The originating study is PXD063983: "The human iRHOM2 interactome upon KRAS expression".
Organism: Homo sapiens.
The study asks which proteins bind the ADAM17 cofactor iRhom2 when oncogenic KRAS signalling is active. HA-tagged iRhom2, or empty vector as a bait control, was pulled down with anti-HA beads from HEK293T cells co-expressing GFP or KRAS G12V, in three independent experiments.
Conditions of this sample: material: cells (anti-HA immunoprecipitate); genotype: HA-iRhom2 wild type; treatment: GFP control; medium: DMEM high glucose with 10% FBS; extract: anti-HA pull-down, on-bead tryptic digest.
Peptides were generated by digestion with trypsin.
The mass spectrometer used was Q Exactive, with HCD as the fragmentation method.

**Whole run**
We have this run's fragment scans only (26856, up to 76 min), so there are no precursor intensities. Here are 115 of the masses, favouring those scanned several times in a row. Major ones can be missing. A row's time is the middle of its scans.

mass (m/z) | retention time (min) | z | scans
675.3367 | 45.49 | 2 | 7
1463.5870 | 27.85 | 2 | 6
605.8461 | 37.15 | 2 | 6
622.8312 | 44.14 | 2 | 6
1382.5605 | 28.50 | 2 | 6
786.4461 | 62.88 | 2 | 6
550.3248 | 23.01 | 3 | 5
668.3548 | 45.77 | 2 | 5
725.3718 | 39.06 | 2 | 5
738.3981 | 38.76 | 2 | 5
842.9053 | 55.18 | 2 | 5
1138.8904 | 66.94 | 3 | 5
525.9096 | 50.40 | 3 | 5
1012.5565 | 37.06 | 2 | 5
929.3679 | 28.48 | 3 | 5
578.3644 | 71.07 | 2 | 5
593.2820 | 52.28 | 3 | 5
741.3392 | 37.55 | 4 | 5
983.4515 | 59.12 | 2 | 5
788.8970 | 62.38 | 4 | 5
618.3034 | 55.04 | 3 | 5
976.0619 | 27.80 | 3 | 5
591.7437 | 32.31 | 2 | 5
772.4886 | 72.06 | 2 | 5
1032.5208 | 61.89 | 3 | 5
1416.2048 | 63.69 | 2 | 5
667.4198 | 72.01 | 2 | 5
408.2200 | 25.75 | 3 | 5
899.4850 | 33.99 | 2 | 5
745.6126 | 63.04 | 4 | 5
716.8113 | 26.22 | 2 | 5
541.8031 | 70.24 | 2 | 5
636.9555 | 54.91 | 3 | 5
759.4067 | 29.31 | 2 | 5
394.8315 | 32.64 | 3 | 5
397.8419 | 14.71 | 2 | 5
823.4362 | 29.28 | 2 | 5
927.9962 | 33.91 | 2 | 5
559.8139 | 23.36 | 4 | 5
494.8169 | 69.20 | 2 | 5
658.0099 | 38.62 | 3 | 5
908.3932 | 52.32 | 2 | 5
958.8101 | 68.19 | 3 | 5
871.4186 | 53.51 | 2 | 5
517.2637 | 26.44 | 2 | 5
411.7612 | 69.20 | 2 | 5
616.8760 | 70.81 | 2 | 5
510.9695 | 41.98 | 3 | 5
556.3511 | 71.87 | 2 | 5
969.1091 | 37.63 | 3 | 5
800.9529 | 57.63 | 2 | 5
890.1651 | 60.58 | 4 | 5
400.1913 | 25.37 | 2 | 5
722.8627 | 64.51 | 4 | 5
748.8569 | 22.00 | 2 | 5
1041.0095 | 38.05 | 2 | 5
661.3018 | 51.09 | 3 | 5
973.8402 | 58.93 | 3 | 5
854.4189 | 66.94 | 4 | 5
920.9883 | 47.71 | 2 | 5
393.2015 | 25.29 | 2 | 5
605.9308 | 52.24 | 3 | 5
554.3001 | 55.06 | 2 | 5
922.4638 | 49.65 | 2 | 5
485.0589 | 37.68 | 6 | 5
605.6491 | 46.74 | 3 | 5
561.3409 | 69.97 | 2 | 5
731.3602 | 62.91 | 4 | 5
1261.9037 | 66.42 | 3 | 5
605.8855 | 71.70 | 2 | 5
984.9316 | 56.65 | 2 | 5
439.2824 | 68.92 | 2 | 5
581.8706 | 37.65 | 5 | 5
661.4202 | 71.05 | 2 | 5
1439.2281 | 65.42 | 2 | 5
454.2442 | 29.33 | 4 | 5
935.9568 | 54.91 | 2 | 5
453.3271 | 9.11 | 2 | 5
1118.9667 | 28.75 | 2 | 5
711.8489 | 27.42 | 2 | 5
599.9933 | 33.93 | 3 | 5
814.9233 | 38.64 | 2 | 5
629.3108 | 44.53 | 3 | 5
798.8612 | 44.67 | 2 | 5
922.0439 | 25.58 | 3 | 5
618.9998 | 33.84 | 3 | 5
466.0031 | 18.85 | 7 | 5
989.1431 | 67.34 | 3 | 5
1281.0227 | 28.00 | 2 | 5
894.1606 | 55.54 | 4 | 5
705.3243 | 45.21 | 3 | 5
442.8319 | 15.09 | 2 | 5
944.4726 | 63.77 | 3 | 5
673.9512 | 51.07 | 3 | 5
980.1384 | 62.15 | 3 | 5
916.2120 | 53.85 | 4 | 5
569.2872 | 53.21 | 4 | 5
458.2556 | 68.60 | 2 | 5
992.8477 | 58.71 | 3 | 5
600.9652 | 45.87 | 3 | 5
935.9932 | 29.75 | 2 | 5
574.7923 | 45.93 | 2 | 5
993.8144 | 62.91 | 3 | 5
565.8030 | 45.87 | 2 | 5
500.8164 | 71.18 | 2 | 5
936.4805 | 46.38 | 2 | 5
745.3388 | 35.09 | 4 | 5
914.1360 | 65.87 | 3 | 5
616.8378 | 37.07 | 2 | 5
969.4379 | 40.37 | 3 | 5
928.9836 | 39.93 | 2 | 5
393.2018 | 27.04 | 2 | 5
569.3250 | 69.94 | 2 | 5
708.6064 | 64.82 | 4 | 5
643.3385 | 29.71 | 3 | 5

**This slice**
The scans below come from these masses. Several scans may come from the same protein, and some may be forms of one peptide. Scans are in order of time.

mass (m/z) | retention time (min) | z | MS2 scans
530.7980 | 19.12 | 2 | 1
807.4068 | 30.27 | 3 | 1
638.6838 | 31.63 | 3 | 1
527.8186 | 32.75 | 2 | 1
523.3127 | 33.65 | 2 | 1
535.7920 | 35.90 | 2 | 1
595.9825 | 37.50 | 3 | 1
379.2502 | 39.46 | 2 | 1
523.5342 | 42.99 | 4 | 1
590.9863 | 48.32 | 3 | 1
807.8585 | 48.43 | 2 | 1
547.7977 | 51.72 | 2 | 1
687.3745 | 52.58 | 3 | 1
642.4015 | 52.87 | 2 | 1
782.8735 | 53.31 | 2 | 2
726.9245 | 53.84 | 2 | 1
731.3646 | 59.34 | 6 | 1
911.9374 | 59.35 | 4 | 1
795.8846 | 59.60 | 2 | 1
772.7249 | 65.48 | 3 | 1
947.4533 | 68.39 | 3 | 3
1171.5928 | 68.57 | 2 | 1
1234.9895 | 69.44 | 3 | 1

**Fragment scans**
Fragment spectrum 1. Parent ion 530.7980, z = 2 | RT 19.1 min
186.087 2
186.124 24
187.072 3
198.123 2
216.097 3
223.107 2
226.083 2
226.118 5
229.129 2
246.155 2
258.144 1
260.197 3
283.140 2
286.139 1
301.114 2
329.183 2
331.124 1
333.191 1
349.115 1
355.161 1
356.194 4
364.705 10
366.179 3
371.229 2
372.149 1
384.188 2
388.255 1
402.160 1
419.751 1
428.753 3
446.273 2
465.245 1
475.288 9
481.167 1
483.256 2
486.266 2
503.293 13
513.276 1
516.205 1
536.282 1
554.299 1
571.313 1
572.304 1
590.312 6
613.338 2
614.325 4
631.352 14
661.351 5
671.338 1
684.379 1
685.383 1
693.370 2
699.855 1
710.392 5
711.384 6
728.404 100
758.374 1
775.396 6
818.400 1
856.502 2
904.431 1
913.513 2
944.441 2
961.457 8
Candidates: no reliable match

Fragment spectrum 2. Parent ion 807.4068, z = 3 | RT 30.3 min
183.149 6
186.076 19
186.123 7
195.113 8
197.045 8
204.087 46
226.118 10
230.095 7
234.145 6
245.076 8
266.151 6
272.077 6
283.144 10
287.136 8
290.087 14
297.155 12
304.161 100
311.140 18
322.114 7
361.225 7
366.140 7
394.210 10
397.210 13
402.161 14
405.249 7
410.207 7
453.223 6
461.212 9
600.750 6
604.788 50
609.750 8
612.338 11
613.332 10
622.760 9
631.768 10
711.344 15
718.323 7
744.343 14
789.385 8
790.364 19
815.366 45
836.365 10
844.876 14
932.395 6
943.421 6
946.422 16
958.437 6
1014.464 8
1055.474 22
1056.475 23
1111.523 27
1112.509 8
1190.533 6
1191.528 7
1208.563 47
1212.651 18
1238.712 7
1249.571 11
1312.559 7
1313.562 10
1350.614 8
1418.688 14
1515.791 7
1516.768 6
Candidates: {"GPK[Carbamidomethyl]GEGAGPPPPLPPAQPGAEGGGDR": "unlikely", "[Carbamidomethyl]-GPKGEGAGPPPPLPPAQPGAEGGGDR": "unlikely", "GPKGE[Carbamidomethyl]GAGPPPPLPPAQPGAEGGGDR": "unlikely"}
Source protein: ATPase family AAA domain-containing protein 3A (ATAD3A, Q9NVI7) (or a close relative), if the peptide is right
Interpreted peaks for the first candidate:
226.118,internal AGP
266.151,internal PPA
283.144,b6-H2O^2+
297.155,internal PAQ
394.210,internal PPAQ
405.249,internal PPPL
453.223,b10^2+
461.212,y5
604.788,y13^2+
711.344,b8
718.323,y8
815.366,y9
943.421,y10
1014.464,y11
1111.523,y12
1190.533,y13-H2O
1191.528,y13-NH3
1208.563,y13
1212.651,b13
1418.688,y15

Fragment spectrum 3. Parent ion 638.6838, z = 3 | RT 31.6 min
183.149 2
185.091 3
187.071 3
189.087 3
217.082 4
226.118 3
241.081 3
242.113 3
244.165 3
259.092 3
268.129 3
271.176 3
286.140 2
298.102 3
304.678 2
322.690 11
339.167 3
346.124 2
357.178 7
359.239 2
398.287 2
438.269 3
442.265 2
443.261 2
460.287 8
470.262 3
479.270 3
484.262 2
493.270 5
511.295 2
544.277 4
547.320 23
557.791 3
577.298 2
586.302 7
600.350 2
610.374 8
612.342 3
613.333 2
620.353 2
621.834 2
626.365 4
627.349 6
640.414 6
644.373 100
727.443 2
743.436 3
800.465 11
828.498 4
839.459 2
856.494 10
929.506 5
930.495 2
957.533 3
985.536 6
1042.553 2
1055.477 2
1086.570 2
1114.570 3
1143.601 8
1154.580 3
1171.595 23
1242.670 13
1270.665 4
Candidates: {"KIRLESEEEGVPSTAIR": "confident"}
Source protein: Cyclin-dependent kinase 1 (CDK1, P06493)
Interpreted peaks:
185.091,internal PS
187.071,internal EG
189.087,internal ST
217.082,internal ES
241.081,internal EE-H2O
259.092,internal EE
268.129,internal EGV-H2O
271.176,y2-NH3
286.140,internal EGV
322.690,y6^2+
346.124,internal ESE
357.178,internal PSTA
359.239,y3
398.287,b3
443.261,y4-NH3
460.287,y4
470.262,internal PSTAI
484.262,b8-H2O^2+
493.270,b8^2+
547.320,y5
557.791,b9^2+
577.298,b10-H2O^2+
586.302,b10^2+
626.365,y6-H2O
627.349,y6-NH3
640.414,b5
644.373,y6
727.443,b6
743.436,y7
800.465,y8
828.498,a7
839.459,b7-NH3
856.494,b7
929.506,y9
957.533,a8
985.536,b8
1114.570,b9
1143.601,a10
1154.580,b10-NH3
1171.595,b10
1242.670,a11
1270.665,b11

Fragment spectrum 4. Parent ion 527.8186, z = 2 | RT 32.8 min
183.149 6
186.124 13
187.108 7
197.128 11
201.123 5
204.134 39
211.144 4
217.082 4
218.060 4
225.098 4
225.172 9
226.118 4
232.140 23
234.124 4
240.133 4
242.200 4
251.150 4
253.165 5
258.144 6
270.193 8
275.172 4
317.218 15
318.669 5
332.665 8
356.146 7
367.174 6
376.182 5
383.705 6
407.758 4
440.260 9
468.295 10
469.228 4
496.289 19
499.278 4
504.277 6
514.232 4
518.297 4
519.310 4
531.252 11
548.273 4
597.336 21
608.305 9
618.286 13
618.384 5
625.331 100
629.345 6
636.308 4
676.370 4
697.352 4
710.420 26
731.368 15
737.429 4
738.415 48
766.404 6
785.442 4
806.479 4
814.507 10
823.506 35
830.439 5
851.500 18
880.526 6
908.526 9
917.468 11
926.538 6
Candidates: {"RIPEEILGK": "confident"}
Source protein: Dual specificity mitogen-activated protein kinase kinase 2 (MAP2K2, P36507)
Interpreted peaks:
183.149,internal IP-CO
186.124,y2-H2O
187.108,y2-NH3
204.134,y2
211.144,internal IP
240.133,b4-NH3^2+
242.200,a2
253.165,b2-NH3
270.193,b2
317.218,y3
356.146,internal PEE
468.295,a4
469.228,internal IPEE
496.289,b4
597.336,a5
608.305,b5-NH3
625.331,b5
710.420,a6
738.415,b6
785.442,y7
823.506,a7
851.500,b7
880.526,a8
908.526,b8

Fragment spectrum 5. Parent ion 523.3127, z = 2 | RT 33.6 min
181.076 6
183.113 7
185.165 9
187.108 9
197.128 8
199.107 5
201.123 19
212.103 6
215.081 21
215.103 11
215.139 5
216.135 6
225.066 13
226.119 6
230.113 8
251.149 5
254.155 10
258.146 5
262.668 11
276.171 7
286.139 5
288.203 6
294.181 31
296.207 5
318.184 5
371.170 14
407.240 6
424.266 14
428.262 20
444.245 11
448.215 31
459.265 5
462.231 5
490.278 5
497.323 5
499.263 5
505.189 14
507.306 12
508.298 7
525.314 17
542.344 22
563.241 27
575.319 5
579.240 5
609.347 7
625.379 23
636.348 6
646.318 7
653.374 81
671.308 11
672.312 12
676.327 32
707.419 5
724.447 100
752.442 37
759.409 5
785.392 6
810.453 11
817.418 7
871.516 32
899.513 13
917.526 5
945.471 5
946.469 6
Candidates: {"[Delta:H(2)C(2)]-RLQTQVFK": "likely"}
Source protein: Small ribosomal subunit protein uS4 (RPS9, P46781), if the peptide is right
Interpreted peaks:
254.155,b4-H2O^2+
276.171,y2-H2O
294.181,y2
296.207,b2
318.184,b5-H2O^2+
407.240,b3-NH3
424.266,b3
497.323,a4
507.306,b4-H2O
525.314,b4
625.379,a5
636.348,b5-NH3
653.374,b5
724.447,a6
752.442,b6
871.516,a7
899.513,b7

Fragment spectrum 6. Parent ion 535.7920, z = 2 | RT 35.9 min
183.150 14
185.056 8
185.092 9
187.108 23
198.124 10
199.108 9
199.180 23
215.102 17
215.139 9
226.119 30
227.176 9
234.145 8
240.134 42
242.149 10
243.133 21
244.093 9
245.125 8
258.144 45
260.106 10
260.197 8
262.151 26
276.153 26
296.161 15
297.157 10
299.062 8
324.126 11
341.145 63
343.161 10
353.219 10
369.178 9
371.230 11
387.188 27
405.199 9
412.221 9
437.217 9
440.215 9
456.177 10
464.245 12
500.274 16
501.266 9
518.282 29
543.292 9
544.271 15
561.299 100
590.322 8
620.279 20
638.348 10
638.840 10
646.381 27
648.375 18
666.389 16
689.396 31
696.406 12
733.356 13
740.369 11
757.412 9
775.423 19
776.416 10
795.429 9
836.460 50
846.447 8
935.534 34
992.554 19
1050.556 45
Candidates: {"[Gln->pyro-Glu]-QALEKLEEK": "confident"}
Source protein: Condensin complex subunit 1 (NCAPD2, Q15021)
Interpreted peaks:
258.144,y2-H2O
276.153,y2
296.161,b3
353.219,internal LEK-H2O
371.230,internal LEK
387.188,y3-H2O
405.199,y3
500.274,y4-H2O
518.282,y4
646.381,y5
648.375,b6-H2O
666.389,b6
757.412,y6-H2O
775.423,y6
795.429,b7
Further peaks fit a co-eluting peptide: VDDPQDVFKPTTSR/3 at m/z 535.60, with b2 215.102, y2 262.151, y4 464.245, y5 561.299, y6 689.396, y7 836.460, y8 935.534, y9 1050.556

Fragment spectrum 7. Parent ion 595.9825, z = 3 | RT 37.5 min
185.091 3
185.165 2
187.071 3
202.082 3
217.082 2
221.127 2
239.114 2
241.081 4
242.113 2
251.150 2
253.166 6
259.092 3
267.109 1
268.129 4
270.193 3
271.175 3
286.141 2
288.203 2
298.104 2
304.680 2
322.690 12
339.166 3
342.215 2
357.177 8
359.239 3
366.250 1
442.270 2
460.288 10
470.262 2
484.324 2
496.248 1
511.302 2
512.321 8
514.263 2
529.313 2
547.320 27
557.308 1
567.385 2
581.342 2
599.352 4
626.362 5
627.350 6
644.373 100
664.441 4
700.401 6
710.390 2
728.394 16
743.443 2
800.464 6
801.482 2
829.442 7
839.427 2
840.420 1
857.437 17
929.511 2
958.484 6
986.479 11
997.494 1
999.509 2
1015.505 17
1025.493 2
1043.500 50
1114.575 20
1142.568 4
Relative to scan 3, the neutral mass is about 128.10 Da lighter. Recurring here: that scan's y3, y4, y5, y6, y6^2+, y7, y8 and y9. Shifted by that mass: that scan's b5 to 512.321 (b4 here), b6 to 599.352 (b5 here), b7 to 728.394 (b6 here), b8 to 857.437 (b7 here), b9 to 986.479 (b8 here).
Candidates: {"IRLESEEEGVPSTAIR": "confident"}
Source protein: Cyclin-dependent kinase 1 (CDK1, P06493)
Interpreted peaks:
185.091,internal PS
187.071,internal EG
217.082,internal ES
241.081,internal EE-H2O
253.166,b2-NH3
259.092,internal EE
268.129,internal EGV-H2O
270.193,b2
271.175,y2-NH3
286.141,internal EGV
288.203,y2
322.690,y6^2+
342.215,y3-NH3
357.177,internal PSTA
359.239,y3
366.250,b3-NH3
460.288,y4
470.262,internal PSTAI
484.324,a4
512.321,b4
529.313,y5-H2O
547.320,y5
581.342,b5-H2O
599.352,b5
626.362,y6-H2O
627.350,y6-NH3
644.373,y6
700.401,a6
710.390,b6-H2O
728.394,b6
743.443,y7
800.464,y8
829.442,a7
839.427,b7-H2O
857.437,b7
929.511,y9
958.484,a8
986.479,b8
1015.505,a9
1025.493,b9-H2O
1043.500,b9
1114.575,a10
1142.568,b10

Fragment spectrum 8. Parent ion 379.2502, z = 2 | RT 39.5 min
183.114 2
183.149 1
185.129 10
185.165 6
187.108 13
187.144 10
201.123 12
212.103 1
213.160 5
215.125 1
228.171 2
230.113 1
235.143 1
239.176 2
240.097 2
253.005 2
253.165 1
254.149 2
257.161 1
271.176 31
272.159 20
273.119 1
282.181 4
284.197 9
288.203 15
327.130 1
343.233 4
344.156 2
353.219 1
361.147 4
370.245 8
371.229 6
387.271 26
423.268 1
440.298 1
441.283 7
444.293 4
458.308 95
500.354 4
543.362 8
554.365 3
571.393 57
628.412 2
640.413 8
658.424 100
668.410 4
Candidates: {"VSIAVLR": "confident"}
Source protein: Dual specificity mitogen-activated protein kinase kinase 2 (MAP2K2, P36507)
Interpreted peaks:
183.114,internal SI-H2O
185.129,internal IA
185.165,internal VL-CO
187.108,b2
201.123,internal SI
213.160,internal VL
254.149,internal SIA-H2O
271.176,y2-NH3
272.159,internal SIA
282.181,b3-H2O
284.197,internal IAV
288.203,y2
343.233,a4
353.219,b4-H2O
370.245,parent-H2O^2+
371.229,b4
387.271,y3
440.298,y4-H2O
441.283,y4-NH3
458.308,y4
554.365,y5-NH3
571.393,y5
640.413,y6-H2O
658.424,y6

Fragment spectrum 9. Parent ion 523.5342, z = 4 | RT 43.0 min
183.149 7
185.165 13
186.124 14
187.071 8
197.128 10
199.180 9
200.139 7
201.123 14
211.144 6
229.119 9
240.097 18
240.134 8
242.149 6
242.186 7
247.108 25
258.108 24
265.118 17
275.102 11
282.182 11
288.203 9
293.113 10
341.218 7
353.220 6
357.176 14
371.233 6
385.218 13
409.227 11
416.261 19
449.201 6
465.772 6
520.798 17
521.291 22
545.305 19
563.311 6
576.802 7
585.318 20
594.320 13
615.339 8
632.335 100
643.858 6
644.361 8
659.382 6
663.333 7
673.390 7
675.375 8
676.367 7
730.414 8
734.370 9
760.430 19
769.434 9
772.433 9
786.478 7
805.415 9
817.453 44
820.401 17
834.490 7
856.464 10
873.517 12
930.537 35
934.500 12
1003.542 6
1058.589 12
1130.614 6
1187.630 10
Candidates: {"LKEYEAAVEQLK[Carbamidomethyl]SEQIR": "probable"}
Source protein: ATPase family AAA domain-containing protein 3A (ATAD3A, Q9NVI7) (or a close relative)
Interpreted peaks:
201.123,internal VE-CO
229.119,internal VE
240.097,internal EQ-H2O
242.149,internal QL
242.186,b2
258.108,internal EQ
265.118,internal EY-CO
275.102,internal EY-H2O
288.203,y2
293.113,internal EY
353.220,b3-H2O
357.176,internal VEQ
371.233,b3
409.227,y6^2+
416.261,y3
465.772,y7^2+
520.798,y8-H2O^2+
521.291,y8-NH3^2+
545.305,y4
585.318,y9-H2O^2+
594.320,y9^2+
632.335,y5
643.858,y10^2+
644.361,y10^2+ 13C
663.333,b5
734.370,b6
805.415,b7
817.453,y6
930.537,y7
1058.589,y8
1187.630,y9

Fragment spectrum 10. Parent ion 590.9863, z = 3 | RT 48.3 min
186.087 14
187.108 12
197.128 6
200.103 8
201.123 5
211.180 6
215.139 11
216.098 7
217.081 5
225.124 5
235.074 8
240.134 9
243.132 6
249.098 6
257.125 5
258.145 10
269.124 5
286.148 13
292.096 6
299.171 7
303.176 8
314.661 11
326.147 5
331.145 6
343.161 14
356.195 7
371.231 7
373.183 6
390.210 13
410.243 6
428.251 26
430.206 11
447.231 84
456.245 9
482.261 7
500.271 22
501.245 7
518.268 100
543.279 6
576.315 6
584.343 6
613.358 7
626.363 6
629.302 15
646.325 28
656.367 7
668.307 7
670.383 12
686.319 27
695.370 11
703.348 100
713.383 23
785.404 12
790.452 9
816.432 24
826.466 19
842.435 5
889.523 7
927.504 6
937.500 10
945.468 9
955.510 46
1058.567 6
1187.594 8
Candidates: {"GLDGIKELEIGQAGSQR": "confident"}
Source protein: Condensin complex subunit 1 (NCAPD2, Q15021)
Interpreted peaks:
186.087,internal GQ
200.103,internal QA
215.139,internal EL-CO
216.098,internal SQ
225.124,internal EL-H2O
243.132,internal EL
257.125,internal GQA
258.145,a3
286.148,y2-NH3
299.171,internal IGQ
303.176,y2
314.661,y6-H2O^2+
343.161,b4
371.231,internal IKE
373.183,y3-NH3
390.210,y3
428.251,a5
430.206,y4-NH3
447.231,y4
456.245,b5
500.271,internal KELE
501.245,y5-NH3
518.268,y5
584.343,b6
629.302,y6-NH3
646.325,y6
686.319,y7-NH3
695.370,b7-H2O
703.348,y7
713.383,b7
816.432,y8
826.466,b8
937.500,b9-H2O
945.468,y9
955.510,b9
1058.567,y10
1187.594,y11

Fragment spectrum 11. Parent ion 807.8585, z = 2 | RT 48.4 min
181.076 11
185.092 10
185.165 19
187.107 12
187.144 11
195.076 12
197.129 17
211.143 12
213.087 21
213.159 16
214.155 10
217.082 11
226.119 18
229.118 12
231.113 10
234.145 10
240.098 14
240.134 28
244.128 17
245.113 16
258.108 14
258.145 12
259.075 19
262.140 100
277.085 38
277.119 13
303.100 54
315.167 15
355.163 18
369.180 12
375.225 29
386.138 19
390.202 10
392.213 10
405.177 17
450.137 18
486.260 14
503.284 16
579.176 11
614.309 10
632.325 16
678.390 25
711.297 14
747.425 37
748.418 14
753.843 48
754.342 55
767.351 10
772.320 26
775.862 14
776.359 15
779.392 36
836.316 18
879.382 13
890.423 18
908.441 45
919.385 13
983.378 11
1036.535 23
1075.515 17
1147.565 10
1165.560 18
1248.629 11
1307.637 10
Candidates: {"[Acetyl]-MEM[Oxidation]EKEFEQIDK": "confident"}
Source protein: Tyrosine-protein phosphatase non-receptor type 1 (PTPN1, P18031)
Interpreted peaks:
244.128,y2-H2O
245.113,y2-NH3
262.140,y2
303.100,b2
375.225,y3
386.138,b3-CH4SO
390.202,y6^2+
405.177,internal M[Oxidation]EK
450.137,b3
486.260,y4-NH3
503.284,y4
579.176,b4
614.309,y5-H2O
632.325,y5
772.320,b6-CH4SO
779.392,y6
836.316,b6
890.423,y7-H2O
908.441,y7
919.385,b7-CH4SO
983.378,b7
1036.535,y8
1147.565,y9-H2O
1165.560,y9

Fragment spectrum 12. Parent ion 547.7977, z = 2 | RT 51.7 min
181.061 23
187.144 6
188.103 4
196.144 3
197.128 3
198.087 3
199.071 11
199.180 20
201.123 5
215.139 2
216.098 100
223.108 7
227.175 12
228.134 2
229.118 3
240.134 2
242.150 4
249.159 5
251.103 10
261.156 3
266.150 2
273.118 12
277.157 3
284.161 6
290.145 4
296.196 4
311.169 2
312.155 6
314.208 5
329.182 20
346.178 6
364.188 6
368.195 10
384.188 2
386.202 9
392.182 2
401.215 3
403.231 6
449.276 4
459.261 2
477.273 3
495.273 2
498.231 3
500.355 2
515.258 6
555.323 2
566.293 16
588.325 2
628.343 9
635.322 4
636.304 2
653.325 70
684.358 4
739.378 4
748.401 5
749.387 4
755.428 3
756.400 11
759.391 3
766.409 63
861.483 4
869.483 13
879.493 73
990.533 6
Candidates: {"SQLLSYIDR": "confident"}
Source protein: DNA replication licensing factor MCM7 (MCM7, P33993)
Interpreted peaks:
188.103,a2
198.087,b2-H2O
199.071,b2-NH3
199.180,internal LL-CO
201.123,internal LS
216.098,b2
223.108,internal SY-CO
227.175,internal LL
229.118,internal ID
242.150,internal QL
249.159,internal YI-CO
251.103,internal SY
273.118,y2-NH3
277.157,internal YI
290.145,y2
296.196,internal LLS-H2O
311.169,b3-H2O
312.155,b3-NH3
314.208,internal LLS
329.182,b3
346.178,internal LSY-H2O
364.188,internal LSY
386.202,y3-NH3
392.182,internal YID
403.231,y3
477.273,internal LLSY
495.273,y8-H2O^2+
566.293,y4
636.304,y5-NH3
653.325,y5
748.401,y6-H2O
749.387,y6-NH3
766.409,y6
861.483,y7-H2O
879.493,y7
990.533,y8-NH3

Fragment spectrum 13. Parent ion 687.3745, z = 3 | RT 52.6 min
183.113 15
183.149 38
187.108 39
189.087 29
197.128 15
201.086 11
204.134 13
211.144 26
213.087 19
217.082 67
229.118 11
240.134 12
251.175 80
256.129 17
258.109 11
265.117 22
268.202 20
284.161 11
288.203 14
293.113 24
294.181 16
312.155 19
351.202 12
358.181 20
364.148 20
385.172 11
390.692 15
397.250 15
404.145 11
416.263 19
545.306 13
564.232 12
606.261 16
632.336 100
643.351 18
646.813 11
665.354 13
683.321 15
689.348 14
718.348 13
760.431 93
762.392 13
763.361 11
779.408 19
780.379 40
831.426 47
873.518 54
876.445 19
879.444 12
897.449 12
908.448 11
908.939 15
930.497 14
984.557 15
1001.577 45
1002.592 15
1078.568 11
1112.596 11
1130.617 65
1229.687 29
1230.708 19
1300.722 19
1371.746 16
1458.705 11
Against scan 9, this peptide measures about 31.01 Da lighter. Shared peaks include scan 9's y2, y3, y4 and y5.
Candidates: {"[Delta:H(2)C(2)]-LKEYEAAVEQLKSEQIR": "probable"}
Source protein: ATPase family AAA domain-containing protein 3A (ATAD3A, Q9NVI7) (or a close relative)
Interpreted peaks:
189.087,internal SE-CO
201.086,internal EA
217.082,internal SE
229.118,internal VE
251.175,b2-NH3
258.109,internal EQ
265.117,internal EY-CO
268.202,b2
288.203,y2
293.113,internal EY
364.148,internal YEA
416.263,y3
545.306,y4
632.336,y5
689.348,b5
760.431,y6
831.426,b7
873.518,y7
930.497,b8
984.557,y8-NH3
1001.577,y8
1112.596,y9-H2O
1130.617,y9
1229.687,y10
1300.722,y11

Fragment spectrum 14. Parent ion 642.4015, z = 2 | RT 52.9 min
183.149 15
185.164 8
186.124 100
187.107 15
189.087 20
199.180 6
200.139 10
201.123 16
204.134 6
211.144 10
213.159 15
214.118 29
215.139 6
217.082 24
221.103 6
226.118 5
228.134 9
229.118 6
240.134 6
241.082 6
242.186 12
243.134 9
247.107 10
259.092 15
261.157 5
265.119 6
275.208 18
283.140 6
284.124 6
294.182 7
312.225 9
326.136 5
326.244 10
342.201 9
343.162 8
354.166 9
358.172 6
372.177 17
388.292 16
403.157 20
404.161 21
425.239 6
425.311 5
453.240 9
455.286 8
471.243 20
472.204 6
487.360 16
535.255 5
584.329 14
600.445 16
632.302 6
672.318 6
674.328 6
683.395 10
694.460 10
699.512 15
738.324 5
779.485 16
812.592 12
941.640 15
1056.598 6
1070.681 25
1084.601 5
Candidates: {"NVEELVIVLKK": "confident"}
Source protein: Coatomer subunit beta (COPB1, P53618)
Interpreted peaks:
186.124,a2
214.118,b2
275.208,y2
312.225,internal VIV
326.136,b3-NH3
326.244,internal LVI
342.201,internal ELV
343.162,b3
354.166,internal EEL-H2O
372.177,internal EEL
388.292,y3
425.311,internal LVIV
455.286,internal ELVI
471.243,internal VEEL
472.204,b4
487.360,y4
600.445,y5
699.512,y6
812.592,y7
941.640,y8
1070.681,y9

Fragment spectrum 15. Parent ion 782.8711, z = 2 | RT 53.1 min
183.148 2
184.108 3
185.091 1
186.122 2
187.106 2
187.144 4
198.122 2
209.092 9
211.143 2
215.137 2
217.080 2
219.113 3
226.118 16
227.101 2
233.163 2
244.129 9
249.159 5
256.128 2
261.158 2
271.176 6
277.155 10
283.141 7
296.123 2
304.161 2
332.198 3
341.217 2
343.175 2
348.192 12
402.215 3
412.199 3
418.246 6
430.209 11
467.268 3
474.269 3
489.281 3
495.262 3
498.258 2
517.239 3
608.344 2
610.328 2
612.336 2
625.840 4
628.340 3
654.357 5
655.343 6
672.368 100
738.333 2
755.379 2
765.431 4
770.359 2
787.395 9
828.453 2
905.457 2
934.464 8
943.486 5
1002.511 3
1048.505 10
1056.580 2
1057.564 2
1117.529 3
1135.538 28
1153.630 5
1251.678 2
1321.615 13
Candidates: {"DKWSNFDPTGLER": "confident"}
Source protein: ATPase family AAA domain-containing protein 3A (ATAD3A, Q9NVI7) (or a close relative)
Interpreted peaks:
226.118,b2-H2O
227.101,b2-NH3
244.129,b2
256.128,internal PTG
304.161,y2
402.215,a3
412.199,b3-H2O
430.209,b3
474.269,y4
498.258,internal PTGLE
517.239,b4
654.357,y6-H2O
655.343,y6-NH3
672.368,y6
787.395,y7
934.464,y8
1048.505,y9
1117.529,y10-H2O
1135.538,y10
1321.615,y11

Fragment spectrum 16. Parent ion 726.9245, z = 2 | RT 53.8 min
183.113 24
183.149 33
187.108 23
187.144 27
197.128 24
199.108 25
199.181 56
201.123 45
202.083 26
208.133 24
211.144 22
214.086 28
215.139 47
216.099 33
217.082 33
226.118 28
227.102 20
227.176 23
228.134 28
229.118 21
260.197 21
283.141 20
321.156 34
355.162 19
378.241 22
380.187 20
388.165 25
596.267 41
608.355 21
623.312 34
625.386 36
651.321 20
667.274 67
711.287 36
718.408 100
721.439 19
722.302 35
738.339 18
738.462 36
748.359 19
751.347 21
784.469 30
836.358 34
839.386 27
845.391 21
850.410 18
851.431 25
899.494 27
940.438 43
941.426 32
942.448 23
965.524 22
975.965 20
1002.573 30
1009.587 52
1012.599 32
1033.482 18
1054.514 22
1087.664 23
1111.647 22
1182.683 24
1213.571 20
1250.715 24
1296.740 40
Candidates: {"RNAVLAIYTIYR": "confident"}
Source protein: Coatomer subunit beta (COPB1, P53618)
Interpreted peaks:
321.156,y2-NH3
608.355,b6-NH3
625.386,b6
718.408,parent-NH3^2+
721.439,b7-NH3
738.462,b7
899.494,y7
1002.573,b9
1012.599,y8
1111.647,y9
1182.683,y10
1296.740,y11

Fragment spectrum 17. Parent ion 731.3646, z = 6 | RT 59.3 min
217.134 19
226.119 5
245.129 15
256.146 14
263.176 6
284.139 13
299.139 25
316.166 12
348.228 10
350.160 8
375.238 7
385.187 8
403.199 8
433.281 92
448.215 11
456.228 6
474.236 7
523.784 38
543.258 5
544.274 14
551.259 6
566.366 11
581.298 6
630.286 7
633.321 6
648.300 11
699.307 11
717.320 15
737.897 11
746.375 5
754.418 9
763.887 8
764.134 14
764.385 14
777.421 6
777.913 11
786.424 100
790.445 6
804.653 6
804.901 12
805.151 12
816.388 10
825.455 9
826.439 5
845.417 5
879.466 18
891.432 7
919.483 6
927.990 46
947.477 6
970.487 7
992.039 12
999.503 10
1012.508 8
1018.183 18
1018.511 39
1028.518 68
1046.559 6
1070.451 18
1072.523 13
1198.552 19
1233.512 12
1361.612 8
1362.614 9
Candidates: {"GIPFASASSSVYYGSYSRPYGSDKPWPSLLDKEREESLR via the M+1 peak": "probable"}
Source protein: NF-kappa-B-activating protein (NKAP, Q8N5F7)
Interpreted peaks:
316.166,internal PFA
375.238,y3
403.199,internal PFAS
474.236,internal PFASA
523.784,y8^2+
581.298,y9^2+
633.321,y5
648.300,internal PYGSDK
737.897,y12^2+
777.421,y13-H2O^2+
777.913,y13-NH3^2+
786.424,y13^2+
879.466,y14^2+
919.483,y15-NH3^2+
927.990,y15^2+
992.039,y16^2+
1018.183,y26^3+
1018.511,y26^3+ 13C
1046.559,y8
1072.523,y27^3+

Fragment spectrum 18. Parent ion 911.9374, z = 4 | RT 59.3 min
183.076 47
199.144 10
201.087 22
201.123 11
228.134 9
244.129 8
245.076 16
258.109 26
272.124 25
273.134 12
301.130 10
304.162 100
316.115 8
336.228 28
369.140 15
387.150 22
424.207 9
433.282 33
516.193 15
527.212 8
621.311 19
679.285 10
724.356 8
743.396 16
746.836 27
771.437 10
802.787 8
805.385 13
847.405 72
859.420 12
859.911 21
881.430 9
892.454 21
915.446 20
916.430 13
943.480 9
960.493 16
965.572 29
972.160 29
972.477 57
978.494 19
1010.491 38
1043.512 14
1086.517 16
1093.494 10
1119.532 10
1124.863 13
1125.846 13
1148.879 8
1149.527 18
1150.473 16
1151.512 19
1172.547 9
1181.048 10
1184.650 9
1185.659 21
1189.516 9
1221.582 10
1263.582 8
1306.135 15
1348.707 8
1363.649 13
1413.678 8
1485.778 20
Candidates: unassigned

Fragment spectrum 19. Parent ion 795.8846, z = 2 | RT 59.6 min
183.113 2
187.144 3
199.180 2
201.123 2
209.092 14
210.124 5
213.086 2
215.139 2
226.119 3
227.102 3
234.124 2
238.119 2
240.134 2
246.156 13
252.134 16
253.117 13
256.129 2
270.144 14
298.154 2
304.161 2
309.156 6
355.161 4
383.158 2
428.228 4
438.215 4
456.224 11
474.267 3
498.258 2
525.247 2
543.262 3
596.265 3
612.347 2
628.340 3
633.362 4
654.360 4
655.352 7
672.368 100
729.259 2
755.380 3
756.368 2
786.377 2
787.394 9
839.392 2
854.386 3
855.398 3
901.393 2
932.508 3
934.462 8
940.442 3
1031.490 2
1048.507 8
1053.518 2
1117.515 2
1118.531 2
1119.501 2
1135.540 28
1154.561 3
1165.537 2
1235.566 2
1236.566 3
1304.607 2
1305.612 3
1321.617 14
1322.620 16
Compared with scan 15, the neutral mass is about 26.03 Da heavier. The peaks in common include that scan's y2, y4, y6, y7, y8, y9, y10 and y11. Shifted by that mass: scan 15's b3 to 456.224, b4 to 543.262.
Candidates: {"[Delta:H(2)C(2)]-DKWSNFDPTGLER": "likely"}
Source protein: ATPase family AAA domain-containing protein 3A (ATAD3A, Q9NVI7) (or a close relative), if the peptide is right
Interpreted peaks:
213.086,internal DP
238.119,internal PTG-H2O
252.134,b2-H2O
253.117,b2-NH3
256.129,internal PTG
270.144,b2
304.161,y2
428.228,a3
438.215,b3-H2O
456.224,b3
474.267,y4
498.258,internal PTGLE
525.247,b4-H2O
543.262,b4
654.360,y6-H2O
672.368,y6
787.394,y7
901.393,b7-H2O
934.462,y8
1048.507,y9
1135.540,y10
1321.617,y11
1322.620,y11 13C

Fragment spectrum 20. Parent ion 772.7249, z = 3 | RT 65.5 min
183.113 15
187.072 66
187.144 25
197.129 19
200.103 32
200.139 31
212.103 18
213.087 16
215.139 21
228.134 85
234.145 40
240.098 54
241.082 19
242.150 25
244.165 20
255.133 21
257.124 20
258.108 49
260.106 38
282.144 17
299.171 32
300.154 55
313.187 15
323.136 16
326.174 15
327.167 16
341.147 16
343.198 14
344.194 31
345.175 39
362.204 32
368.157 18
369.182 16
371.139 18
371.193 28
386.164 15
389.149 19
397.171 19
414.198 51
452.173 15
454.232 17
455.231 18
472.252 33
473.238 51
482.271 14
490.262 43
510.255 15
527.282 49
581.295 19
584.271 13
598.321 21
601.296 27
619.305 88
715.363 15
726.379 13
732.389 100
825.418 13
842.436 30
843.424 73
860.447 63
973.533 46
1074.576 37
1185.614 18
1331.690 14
Candidates: {"DALNLAQMQEQTLQLEQQSK": "confident"}
Source protein: ATPase family AAA domain-containing protein 3A (ATAD3A, Q9NVI7) (or a close relative)
Interpreted peaks:
187.072,b2
187.144,internal TL-CO
197.129,internal TL-H2O
200.103,internal AQ
200.139,internal LN-CO
215.139,internal TL
228.134,internal LN
234.145,y2
240.098,internal QE-H2O
242.150,internal LQ
257.124,internal QQ
258.108,internal QE
260.106,internal QM
282.144,b3-H2O
299.171,internal ALN
300.154,b3
313.187,internal LAQ
343.198,internal QTL
344.194,y3-H2O
345.175,y3-NH3
362.204,y3
368.157,internal QEQ-H2O
371.139,internal MQE-H2O
371.193,internal QLE
386.164,internal QEQ
389.149,internal MQE
397.171,b4-NH3
414.198,b4
472.252,y4-H2O
473.238,y4-NH3
490.262,y4
510.255,b5-NH3
527.282,b5
581.295,b6-NH3
598.321,b6
601.296,y5-H2O
619.305,y5
715.363,y6-NH3
726.379,b7
732.389,y6
842.436,y7-H2O
843.424,y7-NH3
860.447,y7
973.533,y8
1074.576,y9
1185.614,y10-NH3
1331.690,y11

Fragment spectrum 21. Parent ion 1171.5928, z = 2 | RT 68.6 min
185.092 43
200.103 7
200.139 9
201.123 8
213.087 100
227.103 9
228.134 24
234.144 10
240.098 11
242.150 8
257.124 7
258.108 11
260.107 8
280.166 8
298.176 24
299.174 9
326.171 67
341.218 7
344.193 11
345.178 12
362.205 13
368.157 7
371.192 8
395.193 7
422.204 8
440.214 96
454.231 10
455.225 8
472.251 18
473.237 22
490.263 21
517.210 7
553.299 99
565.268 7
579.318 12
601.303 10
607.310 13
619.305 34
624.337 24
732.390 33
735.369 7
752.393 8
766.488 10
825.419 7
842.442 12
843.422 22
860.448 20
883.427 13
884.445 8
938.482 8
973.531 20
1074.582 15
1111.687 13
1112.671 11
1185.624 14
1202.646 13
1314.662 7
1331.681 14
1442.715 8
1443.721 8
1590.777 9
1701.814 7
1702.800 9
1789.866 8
Relative to scan 20, the neutral mass is about 26.02 Da heavier. Shared peaks include scan 20's y3, y4, y5, y6, y7, y8, y9 and y11. Moved by the same mass: scan 20's b2 to 213.087, b3 to 326.171, b4 to 440.214, b5 to 553.299, b6 to 624.337.
Candidates: {"[Delta:H(2)C(2)]-DALNLAQMQEQTLQLEQQSK": "probable"}
Source protein: ATPase family AAA domain-containing protein 3A (ATAD3A, Q9NVI7) (or a close relative)
Interpreted peaks:
185.092,a2
200.103,internal AQ
200.139,internal LN-CO
213.087,b2
228.134,internal LN
234.144,y2
240.098,internal QE-H2O
242.150,internal LQ
257.124,internal QQ
258.108,internal QE
260.107,internal QM
298.176,a3
299.174,internal ALN
326.171,b3
341.218,internal LNL
344.193,y3-H2O
345.178,y3-NH3
362.205,y3
371.192,internal QLE
422.204,b4-H2O
440.214,b4
472.251,y4-H2O
473.237,y4-NH3
490.263,y4
517.210,internal QMQE
553.299,b5
607.310,b6-NH3
619.305,y5
624.337,b6
732.390,y6
735.369,b7-NH3
752.393,b7
842.442,y7-H2O
843.422,y7-NH3
860.448,y7
883.427,b8
973.531,y8
1074.582,y9
1185.624,y10-NH3
1202.646,y10
1314.662,y11-NH3
1331.681,y11
1442.715,y12-NH3
1443.721,y12-NH3 13C
1590.777,y13
1701.814,y14-NH3
1789.866,y15

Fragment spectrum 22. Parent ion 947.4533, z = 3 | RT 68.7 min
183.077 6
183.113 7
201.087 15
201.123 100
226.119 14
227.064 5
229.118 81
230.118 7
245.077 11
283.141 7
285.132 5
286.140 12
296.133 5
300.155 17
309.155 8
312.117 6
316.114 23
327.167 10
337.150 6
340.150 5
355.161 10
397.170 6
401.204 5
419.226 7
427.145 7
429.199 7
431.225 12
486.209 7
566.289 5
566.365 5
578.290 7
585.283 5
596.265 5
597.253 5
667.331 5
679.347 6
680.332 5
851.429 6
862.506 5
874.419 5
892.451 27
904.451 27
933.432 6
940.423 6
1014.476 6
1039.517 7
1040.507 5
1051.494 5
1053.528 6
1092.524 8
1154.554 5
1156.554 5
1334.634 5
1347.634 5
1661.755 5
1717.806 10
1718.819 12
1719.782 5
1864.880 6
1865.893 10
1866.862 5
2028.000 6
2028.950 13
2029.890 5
Candidates: no confident match

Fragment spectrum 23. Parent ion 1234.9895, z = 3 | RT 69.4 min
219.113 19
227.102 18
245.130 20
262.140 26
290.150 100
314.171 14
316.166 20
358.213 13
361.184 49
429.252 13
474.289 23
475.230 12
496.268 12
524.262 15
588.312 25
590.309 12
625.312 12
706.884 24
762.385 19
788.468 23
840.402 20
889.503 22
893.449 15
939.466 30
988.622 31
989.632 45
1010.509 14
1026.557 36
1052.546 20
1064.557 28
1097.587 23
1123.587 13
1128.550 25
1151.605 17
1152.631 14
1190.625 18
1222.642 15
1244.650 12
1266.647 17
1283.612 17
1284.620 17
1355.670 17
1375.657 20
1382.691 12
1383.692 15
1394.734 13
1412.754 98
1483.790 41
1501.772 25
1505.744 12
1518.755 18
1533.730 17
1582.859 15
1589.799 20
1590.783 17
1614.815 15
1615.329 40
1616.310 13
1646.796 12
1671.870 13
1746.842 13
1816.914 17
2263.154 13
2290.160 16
Candidates: {"AAFALGGLGSGFASN[Deamidated]REELSALVAPAFAHTSQVLVDK": "possible", "AAFALGGLGSGFASNR[Deamidated]EELSALVAPAFAHTSQVLVDK": "unlikely"}
Source protein: Multifunctional protein CAD (CAD, P27708), if the peptide is right
Interpreted peaks for the first candidate:
219.113,internal AF
262.140,y2
290.150,b3
316.166,internal PAF
361.184,b4
474.289,y4
524.262,internal PAFAH
588.312,b7
625.312,internal PAFAHT
706.884,y13^2+
889.503,y8
1026.557,y9
1097.587,y10
1244.650,y11
1394.734,y13-H2O
1412.754,y13
1483.790,y14
1501.772,b31^2+
1582.859,y15
1589.799,b17-H2O
1590.783,b17-NH3
1615.329,b33^2+
1671.870,b34^2+

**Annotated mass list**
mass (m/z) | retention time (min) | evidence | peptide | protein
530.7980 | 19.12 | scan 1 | not assigned | -
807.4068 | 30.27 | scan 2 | GPK[Carbamidomethyl]GEGAGPPPPLPPAQPGAEGGGDR (only a guess) | ATAD3A (or a close relative), if the peptide is right
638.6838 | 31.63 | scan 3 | KIRLESEEEGVPSTAIR | CDK1
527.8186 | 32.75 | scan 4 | RIPEEILGK | MAP2K2
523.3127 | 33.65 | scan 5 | [Delta:H(2)C(2)]-RLQTQVFK (uncertain) | RPS9, if the peptide is right
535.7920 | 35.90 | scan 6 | [Gln->pyro-Glu]-QALEKLEEK | NCAPD2
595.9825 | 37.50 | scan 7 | IRLESEEEGVPSTAIR | CDK1
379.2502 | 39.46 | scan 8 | VSIAVLR | MAP2K2
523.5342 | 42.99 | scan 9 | LKEYEAAVEQLK[Carbamidomethyl]SEQIR | ATAD3A (or a close relative)
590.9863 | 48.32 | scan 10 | GLDGIKELEIGQAGSQR | NCAPD2
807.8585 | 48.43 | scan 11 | [Acetyl]-MEM[Oxidation]EKEFEQIDK | PTPN1
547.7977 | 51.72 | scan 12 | SQLLSYIDR | MCM7
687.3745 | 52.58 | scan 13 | [Delta:H(2)C(2)]-LKEYEAAVEQLKSEQIR | ATAD3A (or a close relative)
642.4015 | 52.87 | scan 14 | NVEELVIVLKK | COPB1
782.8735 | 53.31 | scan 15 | DKWSNFDPTGLER | ATAD3A (or a close relative)
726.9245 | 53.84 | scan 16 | RNAVLAIYTIYR | COPB1
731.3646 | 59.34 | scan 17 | GIPFASASSSVYYGSYSRPYGSDKPWPSLLDKEREESLR via the M+1 peak | NKAP
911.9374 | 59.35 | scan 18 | not assigned | -
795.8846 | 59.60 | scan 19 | [Delta:H(2)C(2)]-DKWSNFDPTGLER (uncertain) | ATAD3A (or a close relative), if the peptide is right
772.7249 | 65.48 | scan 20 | DALNLAQMQEQTLQLEQQSK | ATAD3A (or a close relative)
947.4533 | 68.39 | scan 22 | not assigned | -
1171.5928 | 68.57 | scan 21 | [Delta:H(2)C(2)]-DALNLAQMQEQTLQLEQQSK | ATAD3A (or a close relative)
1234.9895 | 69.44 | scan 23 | AAFALGGLGSGFASN[Deamidated]REELSALVAPAFAHTSQVLVDK (only a guess) | CAD, if the peptide is right

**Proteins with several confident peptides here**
- Scans 3 and 7: 2 peptides of Cyclin-dependent kinase 1 (CDK1, P06493). These scans cover residues 34-50 of its 297 residues.
- Scans 4 and 8: 2 peptides of Dual specificity mitogen-activated protein kinase kinase 2 (MAP2K2, P36507). These scans cover residues 164-179 of its 400 residues.
- Scans 6 and 10: 2 peptides of Condensin complex subunit 1 (NCAPD2, Q15021). These scans cover residues 896-904 and 1296-1312 of its 1401 residues.
- Scans 9, 13, 15, 20 and 21: 3 peptides of ATPase family AAA domain-containing protein 3A (ATAD3A, Q9NVI7). These scans cover residues 45-57 and 73-109 of its 586 residues. Each could also come from a close relative. Scans 2 and 19 may belong here too.
- Scans 14 and 16: 2 peptides of Coatomer subunit beta (COPB1, P53618). These scans cover residues 153-164 and 352-362 of its 953 residues.